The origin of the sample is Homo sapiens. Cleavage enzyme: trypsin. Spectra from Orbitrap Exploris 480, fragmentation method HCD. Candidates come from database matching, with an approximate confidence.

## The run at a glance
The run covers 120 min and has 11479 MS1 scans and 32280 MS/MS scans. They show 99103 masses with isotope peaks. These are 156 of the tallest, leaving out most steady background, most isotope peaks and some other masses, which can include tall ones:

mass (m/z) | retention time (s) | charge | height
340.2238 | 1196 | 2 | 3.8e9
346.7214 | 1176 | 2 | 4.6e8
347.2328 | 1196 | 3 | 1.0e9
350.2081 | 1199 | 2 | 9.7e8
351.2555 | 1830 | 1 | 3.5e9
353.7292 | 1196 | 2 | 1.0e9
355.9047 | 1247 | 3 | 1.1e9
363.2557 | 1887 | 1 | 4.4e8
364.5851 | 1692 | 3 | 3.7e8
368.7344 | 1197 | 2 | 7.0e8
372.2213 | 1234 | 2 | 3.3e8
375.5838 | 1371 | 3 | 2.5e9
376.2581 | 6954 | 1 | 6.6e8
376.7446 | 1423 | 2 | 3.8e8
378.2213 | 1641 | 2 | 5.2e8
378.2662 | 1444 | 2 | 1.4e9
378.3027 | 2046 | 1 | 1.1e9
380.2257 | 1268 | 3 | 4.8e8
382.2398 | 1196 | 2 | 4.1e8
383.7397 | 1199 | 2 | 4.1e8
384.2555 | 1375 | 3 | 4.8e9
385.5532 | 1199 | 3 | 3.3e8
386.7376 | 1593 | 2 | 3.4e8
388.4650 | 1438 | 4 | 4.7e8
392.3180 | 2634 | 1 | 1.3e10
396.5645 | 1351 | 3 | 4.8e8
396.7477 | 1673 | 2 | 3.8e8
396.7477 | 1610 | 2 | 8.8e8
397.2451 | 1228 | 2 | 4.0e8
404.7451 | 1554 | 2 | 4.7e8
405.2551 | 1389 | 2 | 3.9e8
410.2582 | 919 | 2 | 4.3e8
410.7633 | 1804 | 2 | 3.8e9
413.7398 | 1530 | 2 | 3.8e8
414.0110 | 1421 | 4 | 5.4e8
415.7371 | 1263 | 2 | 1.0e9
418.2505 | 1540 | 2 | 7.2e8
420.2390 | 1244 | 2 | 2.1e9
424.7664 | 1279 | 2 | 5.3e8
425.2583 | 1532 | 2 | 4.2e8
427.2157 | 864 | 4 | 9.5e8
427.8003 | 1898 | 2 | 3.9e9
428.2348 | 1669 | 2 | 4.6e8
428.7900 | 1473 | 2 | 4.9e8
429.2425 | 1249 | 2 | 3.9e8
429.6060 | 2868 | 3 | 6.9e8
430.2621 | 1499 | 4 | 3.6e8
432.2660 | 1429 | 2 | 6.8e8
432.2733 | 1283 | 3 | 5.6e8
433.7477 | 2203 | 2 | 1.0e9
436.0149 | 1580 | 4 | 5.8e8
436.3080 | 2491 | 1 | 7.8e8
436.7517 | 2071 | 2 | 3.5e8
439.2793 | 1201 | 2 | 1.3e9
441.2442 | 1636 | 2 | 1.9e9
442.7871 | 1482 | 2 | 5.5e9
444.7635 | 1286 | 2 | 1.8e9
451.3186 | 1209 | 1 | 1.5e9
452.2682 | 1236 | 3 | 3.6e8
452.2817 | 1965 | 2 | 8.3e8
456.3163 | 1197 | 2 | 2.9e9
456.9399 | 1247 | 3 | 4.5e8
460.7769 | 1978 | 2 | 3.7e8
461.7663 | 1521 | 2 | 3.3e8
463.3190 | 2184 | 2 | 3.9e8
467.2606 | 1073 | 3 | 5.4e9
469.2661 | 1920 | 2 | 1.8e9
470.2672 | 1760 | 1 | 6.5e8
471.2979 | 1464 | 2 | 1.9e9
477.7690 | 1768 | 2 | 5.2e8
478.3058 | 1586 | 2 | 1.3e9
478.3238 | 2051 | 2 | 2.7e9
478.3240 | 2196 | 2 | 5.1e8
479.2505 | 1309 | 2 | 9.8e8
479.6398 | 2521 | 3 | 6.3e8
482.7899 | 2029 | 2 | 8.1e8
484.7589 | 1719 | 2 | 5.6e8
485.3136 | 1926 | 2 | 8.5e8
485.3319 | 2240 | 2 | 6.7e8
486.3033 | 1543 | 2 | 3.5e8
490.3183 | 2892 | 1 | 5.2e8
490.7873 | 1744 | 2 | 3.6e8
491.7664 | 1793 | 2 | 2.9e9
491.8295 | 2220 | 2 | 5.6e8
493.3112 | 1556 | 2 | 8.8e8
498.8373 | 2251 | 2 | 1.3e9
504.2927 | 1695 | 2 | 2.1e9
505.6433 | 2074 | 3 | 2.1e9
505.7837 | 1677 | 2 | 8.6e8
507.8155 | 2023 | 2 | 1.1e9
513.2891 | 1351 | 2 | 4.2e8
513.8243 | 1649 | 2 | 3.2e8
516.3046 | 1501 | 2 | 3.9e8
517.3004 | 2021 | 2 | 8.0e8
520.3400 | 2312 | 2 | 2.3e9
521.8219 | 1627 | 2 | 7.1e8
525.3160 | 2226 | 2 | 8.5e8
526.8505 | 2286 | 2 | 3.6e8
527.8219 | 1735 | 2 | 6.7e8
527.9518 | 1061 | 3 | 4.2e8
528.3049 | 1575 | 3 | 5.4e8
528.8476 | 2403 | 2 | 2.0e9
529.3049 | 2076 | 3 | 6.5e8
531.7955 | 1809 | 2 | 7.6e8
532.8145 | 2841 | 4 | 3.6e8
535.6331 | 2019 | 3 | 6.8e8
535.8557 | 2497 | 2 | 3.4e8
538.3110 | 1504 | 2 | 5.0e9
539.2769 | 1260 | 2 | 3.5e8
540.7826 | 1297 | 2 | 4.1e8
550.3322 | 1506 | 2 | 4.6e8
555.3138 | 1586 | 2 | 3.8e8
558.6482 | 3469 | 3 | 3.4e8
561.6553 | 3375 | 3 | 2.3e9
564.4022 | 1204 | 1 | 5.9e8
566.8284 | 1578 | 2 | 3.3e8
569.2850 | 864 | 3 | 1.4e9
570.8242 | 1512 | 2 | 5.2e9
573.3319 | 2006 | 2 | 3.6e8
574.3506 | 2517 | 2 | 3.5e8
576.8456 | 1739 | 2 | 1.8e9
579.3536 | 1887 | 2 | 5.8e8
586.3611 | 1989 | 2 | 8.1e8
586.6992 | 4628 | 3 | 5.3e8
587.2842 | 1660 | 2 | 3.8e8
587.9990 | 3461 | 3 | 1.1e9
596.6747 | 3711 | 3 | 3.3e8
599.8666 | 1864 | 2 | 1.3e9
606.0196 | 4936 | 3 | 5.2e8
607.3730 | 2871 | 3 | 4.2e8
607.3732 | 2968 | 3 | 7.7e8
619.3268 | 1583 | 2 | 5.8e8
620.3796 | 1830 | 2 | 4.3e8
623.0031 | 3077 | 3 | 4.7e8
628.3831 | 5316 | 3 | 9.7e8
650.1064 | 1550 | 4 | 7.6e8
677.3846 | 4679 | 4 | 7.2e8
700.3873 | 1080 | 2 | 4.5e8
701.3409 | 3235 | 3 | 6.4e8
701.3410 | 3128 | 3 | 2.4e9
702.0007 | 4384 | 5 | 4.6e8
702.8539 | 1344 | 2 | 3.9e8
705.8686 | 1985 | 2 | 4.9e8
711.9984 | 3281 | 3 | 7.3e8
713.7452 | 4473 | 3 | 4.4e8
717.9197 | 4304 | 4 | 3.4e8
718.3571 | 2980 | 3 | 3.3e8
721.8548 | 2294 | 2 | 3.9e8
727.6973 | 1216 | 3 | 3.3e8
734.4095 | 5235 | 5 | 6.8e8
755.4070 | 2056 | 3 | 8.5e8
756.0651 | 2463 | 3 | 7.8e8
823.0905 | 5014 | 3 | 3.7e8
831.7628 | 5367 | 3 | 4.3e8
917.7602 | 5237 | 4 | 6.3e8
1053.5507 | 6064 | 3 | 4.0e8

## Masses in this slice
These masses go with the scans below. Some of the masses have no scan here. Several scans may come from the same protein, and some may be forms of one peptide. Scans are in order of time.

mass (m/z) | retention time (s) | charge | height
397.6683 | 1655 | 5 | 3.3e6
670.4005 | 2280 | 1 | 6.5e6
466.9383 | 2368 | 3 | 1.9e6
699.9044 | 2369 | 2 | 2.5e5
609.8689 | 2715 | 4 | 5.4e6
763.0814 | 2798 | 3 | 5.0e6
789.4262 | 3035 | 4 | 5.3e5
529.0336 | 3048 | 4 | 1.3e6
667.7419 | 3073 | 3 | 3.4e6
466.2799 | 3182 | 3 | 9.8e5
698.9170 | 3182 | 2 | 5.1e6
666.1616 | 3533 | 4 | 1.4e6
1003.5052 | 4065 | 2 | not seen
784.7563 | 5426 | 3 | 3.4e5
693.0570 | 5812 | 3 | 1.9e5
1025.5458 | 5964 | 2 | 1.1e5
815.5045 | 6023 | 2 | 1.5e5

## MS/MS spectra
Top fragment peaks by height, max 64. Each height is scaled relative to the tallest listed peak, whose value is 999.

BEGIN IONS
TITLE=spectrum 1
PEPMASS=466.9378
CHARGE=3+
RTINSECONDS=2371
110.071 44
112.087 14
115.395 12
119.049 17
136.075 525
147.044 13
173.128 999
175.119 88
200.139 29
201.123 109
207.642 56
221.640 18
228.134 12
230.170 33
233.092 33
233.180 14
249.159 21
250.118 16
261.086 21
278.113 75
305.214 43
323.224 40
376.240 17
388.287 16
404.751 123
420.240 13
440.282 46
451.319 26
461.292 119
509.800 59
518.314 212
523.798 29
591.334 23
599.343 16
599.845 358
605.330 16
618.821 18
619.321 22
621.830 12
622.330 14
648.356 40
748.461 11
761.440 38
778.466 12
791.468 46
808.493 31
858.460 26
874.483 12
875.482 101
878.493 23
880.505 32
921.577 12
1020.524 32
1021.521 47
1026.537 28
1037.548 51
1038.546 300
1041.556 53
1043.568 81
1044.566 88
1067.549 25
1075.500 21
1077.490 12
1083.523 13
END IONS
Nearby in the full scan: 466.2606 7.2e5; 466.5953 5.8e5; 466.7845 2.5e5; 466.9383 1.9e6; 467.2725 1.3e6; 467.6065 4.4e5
Candidate: SLYNLGGSK(+304.21)R (confidence 99%)
Source protein: Keratin, type II cytoskeletal 5 (KRT5, P13647) (or a close relative), a common contaminant
Peak identities: {"112.087": "Imm-R-NH3", "136.075": "Imm-Y", "173.128": "a2", "175.119": "y1", "200.139": "int NL-CO", "201.123": "b2", "228.134": "int NL", "250.118": "int YN-CO", "278.113": "int YN", "305.214": "tag ion", "376.240": "y4²⁺", "404.751": "y5²⁺", "461.292": "y6²⁺", "509.800": "y7-NH3²⁺", "518.314": "y7²⁺", "591.334": "y8-NH3²⁺", "599.845": "y8²⁺", "791.468": "y5-NH3", "808.493": "y5", "921.577": "y6"}

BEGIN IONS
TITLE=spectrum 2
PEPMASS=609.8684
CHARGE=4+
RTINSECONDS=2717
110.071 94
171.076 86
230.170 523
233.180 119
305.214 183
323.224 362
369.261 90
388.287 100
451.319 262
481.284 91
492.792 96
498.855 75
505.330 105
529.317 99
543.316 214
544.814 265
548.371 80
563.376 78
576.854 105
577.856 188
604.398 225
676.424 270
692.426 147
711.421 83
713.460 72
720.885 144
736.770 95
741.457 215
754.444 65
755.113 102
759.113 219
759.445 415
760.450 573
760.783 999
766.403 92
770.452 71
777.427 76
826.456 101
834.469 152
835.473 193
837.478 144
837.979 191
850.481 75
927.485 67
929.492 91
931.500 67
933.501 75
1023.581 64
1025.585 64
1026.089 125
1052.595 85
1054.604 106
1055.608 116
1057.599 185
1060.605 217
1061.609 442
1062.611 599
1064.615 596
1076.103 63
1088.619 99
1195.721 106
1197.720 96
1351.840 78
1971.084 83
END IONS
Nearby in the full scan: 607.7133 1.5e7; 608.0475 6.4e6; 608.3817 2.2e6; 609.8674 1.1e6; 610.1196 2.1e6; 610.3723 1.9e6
Candidate: (+304.21)-K(+304.21)C(+57.02)STPEEIK(+304.21)K(+304.21) (confidence 90%)
Source protein: Destrin (DSTN, P60981)
Peak identities: {"305.214": "tag ion", "369.261": "b1²⁺", "451.319": "y1", "492.792": "b3²⁺", "498.855": "y3²⁺", "543.316": "b4²⁺", "563.376": "y4²⁺", "676.424": "y6²⁺", "720.885": "b7²⁺", "777.427": "b8²⁺", "850.481": "y9²⁺", "1351.840": "y6"}

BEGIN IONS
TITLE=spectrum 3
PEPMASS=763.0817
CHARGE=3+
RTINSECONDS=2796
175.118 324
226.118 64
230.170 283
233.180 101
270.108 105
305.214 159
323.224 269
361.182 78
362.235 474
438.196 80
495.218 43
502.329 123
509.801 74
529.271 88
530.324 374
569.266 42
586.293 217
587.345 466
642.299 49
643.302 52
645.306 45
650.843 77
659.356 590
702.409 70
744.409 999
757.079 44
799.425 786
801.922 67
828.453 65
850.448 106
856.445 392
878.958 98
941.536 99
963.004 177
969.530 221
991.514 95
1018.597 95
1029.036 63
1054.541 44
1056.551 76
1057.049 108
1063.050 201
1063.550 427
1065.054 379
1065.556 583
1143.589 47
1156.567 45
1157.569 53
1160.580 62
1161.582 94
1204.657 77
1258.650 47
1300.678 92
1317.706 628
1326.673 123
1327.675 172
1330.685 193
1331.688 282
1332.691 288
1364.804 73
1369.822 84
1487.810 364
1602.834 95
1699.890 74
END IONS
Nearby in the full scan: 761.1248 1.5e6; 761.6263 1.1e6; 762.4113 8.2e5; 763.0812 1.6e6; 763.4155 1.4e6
Candidate: unidentified

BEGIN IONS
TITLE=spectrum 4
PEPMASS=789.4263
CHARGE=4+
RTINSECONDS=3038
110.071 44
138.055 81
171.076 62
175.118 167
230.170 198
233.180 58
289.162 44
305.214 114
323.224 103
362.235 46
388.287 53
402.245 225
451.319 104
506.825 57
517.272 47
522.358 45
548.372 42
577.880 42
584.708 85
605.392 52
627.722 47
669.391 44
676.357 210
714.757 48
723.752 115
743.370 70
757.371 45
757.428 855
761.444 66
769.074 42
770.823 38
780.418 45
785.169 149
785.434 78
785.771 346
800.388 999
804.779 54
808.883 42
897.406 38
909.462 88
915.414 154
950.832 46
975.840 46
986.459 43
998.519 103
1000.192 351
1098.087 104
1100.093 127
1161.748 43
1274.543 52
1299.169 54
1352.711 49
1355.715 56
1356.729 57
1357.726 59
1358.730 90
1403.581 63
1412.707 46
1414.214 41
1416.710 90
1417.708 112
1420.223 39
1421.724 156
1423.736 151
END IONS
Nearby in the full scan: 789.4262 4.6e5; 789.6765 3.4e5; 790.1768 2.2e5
Candidate: (+304.21)-K(+304.21)FQGIK(+304.21)HEC(+57.02)QAN(+0.98)GPEDLNR (confidence 99%)
Source protein: Destrin (DSTN, P60981)
Peak identities: {"110.071": "Imm-H", "175.118": "y1", "289.162": "y2", "305.214": "tag ion", "402.245": "y3", "506.825": "b3²⁺", "517.272": "y4", "584.708": "b7³⁺", "627.722": "b8³⁺", "723.752": "b10³⁺", "743.370": "y6", "770.823": "y13²⁺", "785.169": "parent-NH3⁴⁺", "785.771": "b12³⁺", "800.388": "y7", "804.779": "b13³⁺", "897.406": "y8-H2O", "915.414": "y8", "986.459": "y9", "1274.543": "y11", "1403.581": "y12"}

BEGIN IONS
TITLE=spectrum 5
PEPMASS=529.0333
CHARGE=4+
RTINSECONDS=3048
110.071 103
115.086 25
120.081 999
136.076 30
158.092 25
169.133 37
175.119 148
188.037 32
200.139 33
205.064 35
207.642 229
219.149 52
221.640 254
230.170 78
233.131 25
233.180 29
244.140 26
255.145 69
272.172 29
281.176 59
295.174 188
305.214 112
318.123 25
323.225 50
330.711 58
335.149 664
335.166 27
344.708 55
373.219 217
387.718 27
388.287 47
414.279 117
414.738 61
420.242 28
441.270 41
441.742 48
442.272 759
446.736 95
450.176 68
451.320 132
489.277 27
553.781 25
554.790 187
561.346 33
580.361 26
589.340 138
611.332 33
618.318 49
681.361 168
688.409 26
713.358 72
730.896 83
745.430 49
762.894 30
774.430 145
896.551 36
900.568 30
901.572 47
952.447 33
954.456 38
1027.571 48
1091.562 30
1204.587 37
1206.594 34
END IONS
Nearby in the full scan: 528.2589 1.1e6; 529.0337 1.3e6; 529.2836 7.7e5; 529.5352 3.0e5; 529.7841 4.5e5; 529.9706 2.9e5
Candidate: (+304.21)-HFVGM(+15.99)LPEK(+304.21)DC(+57.02)R (confidence 99%)
Source protein: Destrin (DSTN, P60981)
Peak identities: {"110.071": "Imm-H", "120.081": "Imm-F", "158.092": "y1-NH3", "175.119": "y1", "205.064": "int GM(+15.99)", "221.640": "b1²⁺", "295.174": "b2²⁺", "305.214": "tag ion", "318.123": "y2-NH3", "335.149": "y2", "344.708": "b3²⁺", "373.219": "b4²⁺", "414.279": "a1", "441.742": "y4²⁺", "442.272": "b1", "446.736": "b5²⁺", "450.176": "y3", "554.790": "y6²⁺", "561.346": "a2", "589.340": "b2", "611.332": "y7²⁺", "681.361": "y9-CH4SO²⁺", "688.409": "b3", "713.358": "y9²⁺", "730.896": "y10-CH4SO²⁺", "745.430": "b4", "762.894": "y10²⁺", "774.430": "int PEK(+304.21)D"}

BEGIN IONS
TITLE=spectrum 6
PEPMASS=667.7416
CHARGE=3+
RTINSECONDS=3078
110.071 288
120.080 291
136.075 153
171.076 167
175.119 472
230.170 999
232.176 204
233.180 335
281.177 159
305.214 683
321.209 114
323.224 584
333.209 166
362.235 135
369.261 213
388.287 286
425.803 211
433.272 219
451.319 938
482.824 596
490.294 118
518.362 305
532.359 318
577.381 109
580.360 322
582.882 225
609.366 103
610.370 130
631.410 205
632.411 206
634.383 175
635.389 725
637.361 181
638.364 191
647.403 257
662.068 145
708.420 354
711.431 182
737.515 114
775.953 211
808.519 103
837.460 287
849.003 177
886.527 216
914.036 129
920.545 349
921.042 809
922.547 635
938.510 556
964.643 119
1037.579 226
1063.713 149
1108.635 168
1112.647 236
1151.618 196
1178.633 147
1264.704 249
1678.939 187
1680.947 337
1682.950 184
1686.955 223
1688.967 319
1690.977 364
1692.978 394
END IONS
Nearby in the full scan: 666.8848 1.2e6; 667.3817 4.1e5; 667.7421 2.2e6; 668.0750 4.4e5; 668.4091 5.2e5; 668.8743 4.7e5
Candidate: (+304.21)-K(+304.21)LNVTEQEK(+304.21) (confidence 99%)
Source protein: Alpha-enolase (ENO1, P06733)
Peak identities: {"305.214": "tag ion", "369.261": "b1²⁺", "425.803": "b2²⁺", "451.319": "y1", "482.824": "b3²⁺", "532.359": "b4²⁺", "580.360": "y2", "582.882": "b5²⁺", "647.403": "b6²⁺", "662.068": "parent-NH3³⁺", "708.420": "y3", "711.431": "b7²⁺", "737.515": "b1", "775.953": "b8²⁺", "837.460": "y4", "938.510": "y5", "964.643": "b3", "1037.579": "y6", "1063.713": "b4", "1151.618": "y7", "1264.704": "y8"}

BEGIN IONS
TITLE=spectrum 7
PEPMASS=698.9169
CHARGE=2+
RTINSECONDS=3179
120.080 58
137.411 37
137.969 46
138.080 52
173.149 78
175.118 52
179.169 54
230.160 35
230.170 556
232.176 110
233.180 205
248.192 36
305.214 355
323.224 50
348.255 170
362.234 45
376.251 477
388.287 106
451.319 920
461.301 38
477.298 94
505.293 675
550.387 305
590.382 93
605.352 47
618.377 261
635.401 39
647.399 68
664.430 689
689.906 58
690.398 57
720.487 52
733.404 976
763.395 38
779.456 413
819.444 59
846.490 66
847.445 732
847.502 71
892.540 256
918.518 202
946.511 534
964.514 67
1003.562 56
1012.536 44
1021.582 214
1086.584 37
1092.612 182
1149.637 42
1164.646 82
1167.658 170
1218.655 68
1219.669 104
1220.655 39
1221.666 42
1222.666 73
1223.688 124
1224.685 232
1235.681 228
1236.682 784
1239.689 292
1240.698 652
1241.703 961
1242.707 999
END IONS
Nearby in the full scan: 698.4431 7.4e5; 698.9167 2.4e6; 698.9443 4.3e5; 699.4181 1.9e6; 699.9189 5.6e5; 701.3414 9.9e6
Candidate: (+304.21)-AEIDNVK(+304.21) (confidence 99%)
Source protein: Keratin, type II cytoskeletal 5 (KRT5, P13647) (or a close relative), a common contaminant
Peak identities: {"305.214": "tag ion", "348.255": "a1", "376.251": "b1", "451.319": "y1", "477.298": "a2", "505.293": "b2", "550.387": "y2", "590.382": "a3", "618.377": "b3", "647.399": "y3-NH3", "664.430": "y3", "689.906": "parent-H2O²⁺", "690.398": "parent-NH3²⁺", "733.404": "b4", "779.456": "y4", "847.445": "b5", "892.540": "y5", "918.518": "a6", "946.511": "b6", "1003.562": "y6-H2O", "1021.582": "y6"}

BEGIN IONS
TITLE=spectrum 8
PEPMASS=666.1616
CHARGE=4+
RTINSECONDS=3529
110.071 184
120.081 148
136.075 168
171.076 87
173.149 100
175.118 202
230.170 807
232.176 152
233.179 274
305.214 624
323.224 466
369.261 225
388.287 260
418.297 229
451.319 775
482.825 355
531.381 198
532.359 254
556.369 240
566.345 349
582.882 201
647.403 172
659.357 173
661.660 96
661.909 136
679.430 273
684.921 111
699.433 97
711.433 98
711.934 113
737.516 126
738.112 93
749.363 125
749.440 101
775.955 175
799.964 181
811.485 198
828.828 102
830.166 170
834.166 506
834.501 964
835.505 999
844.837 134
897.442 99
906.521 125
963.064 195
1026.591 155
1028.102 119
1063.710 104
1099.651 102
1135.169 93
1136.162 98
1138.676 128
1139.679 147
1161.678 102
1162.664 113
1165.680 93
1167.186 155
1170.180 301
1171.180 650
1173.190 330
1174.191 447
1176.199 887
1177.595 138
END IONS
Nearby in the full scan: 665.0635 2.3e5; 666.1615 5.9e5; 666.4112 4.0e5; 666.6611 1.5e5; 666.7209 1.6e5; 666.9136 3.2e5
Against scan 6, this peptide measures about 660.41 Da heavier. The peaks in common include scan 6's b3²⁺, b4, b4²⁺, b5²⁺, b6²⁺, b7²⁺, b8²⁺ and y1.
Candidate: (+304.21)-K(+304.21)LNVTEQEK(+304.21)IDK(+304.21) (confidence 99%)
Source protein: Alpha-enolase (ENO1, P06733)
Peak identities: {"305.214": "tag ion", "369.261": "b1²⁺", "451.319": "y1", "482.825": "b3²⁺", "532.359": "b4²⁺", "556.369": "y4²⁺", "566.345": "y2", "582.882": "b5²⁺", "647.403": "b6²⁺", "661.660": "parent-H2O⁴⁺", "661.909": "parent-NH3⁴⁺", "679.430": "y3", "684.921": "y6²⁺", "699.433": "b10³⁺", "711.433": "b7²⁺", "711.934": "b7²⁺ M+1", "737.516": "b1", "749.440": "y7²⁺", "775.955": "b8²⁺", "799.964": "y8²⁺", "906.521": "y10²⁺", "963.064": "y11²⁺", "1063.710": "b4"}

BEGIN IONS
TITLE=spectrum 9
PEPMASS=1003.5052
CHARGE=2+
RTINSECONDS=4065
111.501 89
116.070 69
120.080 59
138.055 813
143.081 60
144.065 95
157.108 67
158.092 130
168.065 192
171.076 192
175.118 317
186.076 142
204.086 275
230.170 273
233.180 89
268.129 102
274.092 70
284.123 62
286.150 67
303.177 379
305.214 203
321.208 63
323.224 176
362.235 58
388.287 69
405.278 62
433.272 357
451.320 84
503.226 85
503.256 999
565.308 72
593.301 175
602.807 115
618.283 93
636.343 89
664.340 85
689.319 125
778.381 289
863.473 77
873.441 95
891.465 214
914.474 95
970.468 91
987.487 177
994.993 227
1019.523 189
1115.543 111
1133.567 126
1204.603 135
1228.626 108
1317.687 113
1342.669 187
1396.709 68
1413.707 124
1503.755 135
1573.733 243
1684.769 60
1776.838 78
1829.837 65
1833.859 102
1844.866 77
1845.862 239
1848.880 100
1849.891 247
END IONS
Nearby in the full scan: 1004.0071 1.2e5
Candidate: (+304.21)-QC(+57.02)ANLQNAIADAEQR (confidence 99%)
Source protein: Keratin, type II cytoskeletal 5 (KRT5, P13647) (or a close relative), a common contaminant
Peak identities: {"157.108": "y1-H2O", "158.092": "y1-NH3", "175.118": "y1", "286.150": "y2-NH3", "303.177": "y2", "305.214": "tag ion", "405.278": "a1", "433.272": "b1", "503.256": "y4", "565.308": "a2", "593.301": "b2", "618.283": "y5", "636.343": "a3", "664.340": "b3", "689.319": "y6", "778.381": "b4", "863.473": "a5", "873.441": "y8", "891.465": "b5", "987.487": "y9", "994.993": "parent-NH3²⁺", "1019.523": "b6", "1115.543": "y10", "1133.567": "b7", "1204.603": "b8", "1228.626": "y11", "1317.687": "b9", "1342.669": "y12", "1413.707": "y13", "1503.755": "b11", "1573.733": "y14"}

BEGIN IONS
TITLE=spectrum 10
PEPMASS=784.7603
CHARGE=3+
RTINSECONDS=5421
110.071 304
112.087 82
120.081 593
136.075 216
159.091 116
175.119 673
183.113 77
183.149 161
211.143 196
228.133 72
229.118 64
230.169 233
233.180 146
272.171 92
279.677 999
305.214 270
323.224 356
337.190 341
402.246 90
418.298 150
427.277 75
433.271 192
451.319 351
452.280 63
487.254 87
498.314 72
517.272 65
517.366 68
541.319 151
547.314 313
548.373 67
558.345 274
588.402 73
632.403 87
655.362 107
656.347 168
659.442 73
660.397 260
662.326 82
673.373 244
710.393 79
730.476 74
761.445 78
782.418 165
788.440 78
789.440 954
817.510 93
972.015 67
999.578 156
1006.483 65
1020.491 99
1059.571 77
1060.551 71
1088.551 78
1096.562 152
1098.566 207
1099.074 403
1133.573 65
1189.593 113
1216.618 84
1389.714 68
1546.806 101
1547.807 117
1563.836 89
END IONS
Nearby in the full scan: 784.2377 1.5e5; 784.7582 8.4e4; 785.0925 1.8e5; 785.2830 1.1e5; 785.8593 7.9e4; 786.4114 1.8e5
Candidate: (+304.21)-QNLEPLFEQYIN(+0.98)NLRR (confidence 99%)
Source protein: Keratin, type II cytoskeletal 5 (KRT5, P13647) (or a close relative), a common contaminant
Peak identities: {"112.087": "Imm-R-NH3", "120.081": "Imm-F", "136.075": "Imm-Y", "175.119": "y1", "183.149": "int PL-CO", "211.143": "int PL", "228.133": "int NL", "229.118": "int IN(+0.98)", "279.677": "y4²⁺", "305.214": "tag ion", "337.190": "y5²⁺", "427.277": "y3-NH3", "433.271": "b1", "487.254": "int EPLF", "541.319": "y4-NH3", "547.314": "b2", "558.345": "y4", "632.403": "a3", "656.347": "y5-NH3", "660.397": "b3", "673.373": "y5", "761.445": "a4", "782.418": "y12²⁺", "789.440": "b4", "999.578": "b6", "1060.551": "y8-NH3", "1189.593": "y9-NH3", "1546.806": "y12-NH3", "1547.807": "y12-NH3 M+1", "1563.836": "y12"}

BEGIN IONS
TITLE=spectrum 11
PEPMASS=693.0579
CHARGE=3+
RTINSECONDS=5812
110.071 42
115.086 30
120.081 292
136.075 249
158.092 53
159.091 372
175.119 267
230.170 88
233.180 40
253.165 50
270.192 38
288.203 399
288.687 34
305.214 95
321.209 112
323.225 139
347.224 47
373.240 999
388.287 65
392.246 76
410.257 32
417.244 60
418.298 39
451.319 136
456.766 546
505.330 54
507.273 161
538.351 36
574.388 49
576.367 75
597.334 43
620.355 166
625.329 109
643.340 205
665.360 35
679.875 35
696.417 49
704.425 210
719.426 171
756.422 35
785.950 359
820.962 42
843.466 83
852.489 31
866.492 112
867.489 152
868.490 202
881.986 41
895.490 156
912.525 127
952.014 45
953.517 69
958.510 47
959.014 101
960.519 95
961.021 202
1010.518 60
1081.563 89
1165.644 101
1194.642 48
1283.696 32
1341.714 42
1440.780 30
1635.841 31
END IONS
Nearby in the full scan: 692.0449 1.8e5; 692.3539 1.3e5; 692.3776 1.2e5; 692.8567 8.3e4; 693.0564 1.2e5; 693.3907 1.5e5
Candidate: (+304.21)-SDLVFLADLRPEEIR (confidence 99%)
Source protein: Carbohydrate sulfotransferase 14 (CHST14, Q8NCH0)
Peak identities: {"120.081": "Imm-F", "158.092": "y1-NH3", "175.119": "y1", "270.192": "y2-H2O", "288.203": "y2", "305.214": "tag ion", "392.246": "b1", "417.244": "y3", "456.766": "y7²⁺", "507.273": "b2", "597.334": "y10-H2O²⁺", "620.355": "b3", "625.329": "y5-H2O", "643.340": "y5", "679.875": "y11²⁺", "719.426": "b4", "785.950": "y13²⁺", "843.466": "y14²⁺", "866.492": "b5", "895.490": "b13²⁺", "912.525": "y7", "1010.518": "y8-NH3", "1081.563": "y9-NH3", "1165.644": "b8", "1194.642": "y10-NH3", "1341.714": "y11-NH3", "1440.780": "y12-NH3"}

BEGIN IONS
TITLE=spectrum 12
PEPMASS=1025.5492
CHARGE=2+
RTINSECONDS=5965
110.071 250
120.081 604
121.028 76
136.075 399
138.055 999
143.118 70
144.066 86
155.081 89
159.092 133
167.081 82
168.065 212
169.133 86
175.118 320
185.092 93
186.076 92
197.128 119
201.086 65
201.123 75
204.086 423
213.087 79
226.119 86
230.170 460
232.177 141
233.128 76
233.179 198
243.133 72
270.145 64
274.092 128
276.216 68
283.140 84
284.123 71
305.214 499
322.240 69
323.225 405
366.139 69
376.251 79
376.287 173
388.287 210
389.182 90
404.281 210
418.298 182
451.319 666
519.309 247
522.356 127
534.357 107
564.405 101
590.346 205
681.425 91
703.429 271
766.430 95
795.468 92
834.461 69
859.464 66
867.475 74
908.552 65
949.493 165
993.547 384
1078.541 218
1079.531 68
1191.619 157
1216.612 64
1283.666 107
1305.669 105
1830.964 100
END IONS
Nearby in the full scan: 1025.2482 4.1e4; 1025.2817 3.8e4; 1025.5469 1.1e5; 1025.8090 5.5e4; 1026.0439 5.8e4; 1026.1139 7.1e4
Candidate: (+304.21)-VDALMDEINFM(+15.99)K(+304.21) (confidence 90%)
Source protein: Keratin, type II cytoskeletal 5 (KRT5, P13647) (or a close relative), a common contaminant
Peak identities: {"120.081": "Imm-F", "305.214": "tag ion", "376.287": "a1", "404.281": "b1", "451.319": "y1", "519.309": "b2", "534.357": "y2-CH4SO", "590.346": "b3", "681.425": "y3-CH4SO", "703.429": "b4", "795.468": "y4-CH4SO", "834.461": "b5", "859.464": "y4", "908.552": "y5-CH4SO", "949.493": "b6", "993.547": "parent-CH4SO²⁺", "1078.541": "b7", "1191.619": "b8", "1216.612": "y7", "1283.666": "y8-CH4SO", "1305.669": "b9"}

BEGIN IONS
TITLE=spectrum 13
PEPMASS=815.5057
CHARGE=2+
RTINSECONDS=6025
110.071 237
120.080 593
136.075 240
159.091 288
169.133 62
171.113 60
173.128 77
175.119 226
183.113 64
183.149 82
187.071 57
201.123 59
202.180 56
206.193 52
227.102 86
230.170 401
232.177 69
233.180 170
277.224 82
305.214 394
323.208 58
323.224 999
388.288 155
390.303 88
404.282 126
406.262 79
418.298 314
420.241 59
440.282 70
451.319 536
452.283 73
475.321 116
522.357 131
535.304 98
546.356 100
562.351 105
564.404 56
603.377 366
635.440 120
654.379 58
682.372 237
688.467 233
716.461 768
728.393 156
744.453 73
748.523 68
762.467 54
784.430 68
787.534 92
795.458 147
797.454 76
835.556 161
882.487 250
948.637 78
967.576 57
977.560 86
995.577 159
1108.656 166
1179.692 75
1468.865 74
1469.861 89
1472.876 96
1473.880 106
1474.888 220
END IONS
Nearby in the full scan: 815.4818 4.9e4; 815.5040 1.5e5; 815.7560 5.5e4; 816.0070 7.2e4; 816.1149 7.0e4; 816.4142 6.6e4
Candidate: (+304.21)-TEFLSLLAK(+304.21) (confidence 99%)
Source protein: Unconventional myosin-Ie (MYO1E, Q12965)
Peak identities: {"120.080": "Imm-F", "305.214": "tag ion", "406.262": "b1", "451.319": "y1", "522.357": "y2", "535.304": "b2", "635.440": "y3", "654.379": "a3", "682.372": "b3", "748.523": "y4", "795.458": "b4", "835.556": "y5", "882.487": "b5", "948.637": "y6", "967.576": "a6", "977.560": "b6-H2O", "995.577": "b6", "1108.656": "b7", "1179.692": "b8"}

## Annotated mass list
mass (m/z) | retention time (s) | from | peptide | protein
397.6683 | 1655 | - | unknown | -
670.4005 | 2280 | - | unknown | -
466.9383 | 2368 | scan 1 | SLYNLGGSK(+304.21)R | KRT5 (or a close relative), a contaminant
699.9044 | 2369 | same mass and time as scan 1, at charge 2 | SLYNLGGSK(+304.21)R | KRT5 (or a close relative), a contaminant
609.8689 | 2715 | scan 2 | (+304.21)-K(+304.21)C(+57.02)STPEEIK(+304.21)K(+304.21) | DSTN
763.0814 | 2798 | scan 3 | unknown | -
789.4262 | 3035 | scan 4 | (+304.21)-K(+304.21)FQGIK(+304.21)HEC(+57.02)QAN(+0.98)GPEDLNR | DSTN
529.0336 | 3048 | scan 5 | (+304.21)-HFVGM(+15.99)LPEK(+304.21)DC(+57.02)R | DSTN
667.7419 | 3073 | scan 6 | (+304.21)-K(+304.21)LNVTEQEK(+304.21) | ENO1
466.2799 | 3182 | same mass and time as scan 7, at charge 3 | (+304.21)-AEIDNVK(+304.21) | KRT5 (or a close relative), a contaminant
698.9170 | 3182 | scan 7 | (+304.21)-AEIDNVK(+304.21) | KRT5 (or a close relative), a contaminant
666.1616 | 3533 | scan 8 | (+304.21)-K(+304.21)LNVTEQEK(+304.21)IDK(+304.21) | ENO1
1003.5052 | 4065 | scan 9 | (+304.21)-QC(+57.02)ANLQNAIADAEQR | KRT5 (or a close relative), a contaminant
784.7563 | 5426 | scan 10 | (+304.21)-QNLEPLFEQYIN(+0.98)NLRR | KRT5 (or a close relative), a contaminant
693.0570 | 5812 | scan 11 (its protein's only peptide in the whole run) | (+304.21)-SDLVFLADLRPEEIR | CHST14 (rests on one peptide)
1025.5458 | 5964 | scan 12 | (+304.21)-VDALMDEINFM(+15.99)K(+304.21) | KRT5 (or a close relative), a contaminant
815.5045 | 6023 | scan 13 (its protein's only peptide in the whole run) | (+304.21)-TEFLSLLAK(+304.21) | MYO1E (rests on one peptide)

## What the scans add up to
- Scans 1, 7, 9, 10 and 12: 5 peptides of Keratin, type II cytoskeletal 5 (KRT5, P13647), a common contaminant. These scans cover residues 64-73, 213-228, 293-304, 398-404 and 406-420 of its 590 residues. 1 of the peptides could also come from a close relative.
- Scans 2, 4 and 5: 3 peptides of Destrin (DSTN, P60981). These scans cover residues 22-31, 70-81 and 127-145 of its 165 residues.
- Scans 6 and 8: 2 peptides of Alpha-enolase (ENO1, P06733). These scans cover residues 81-92 of its 434 residues.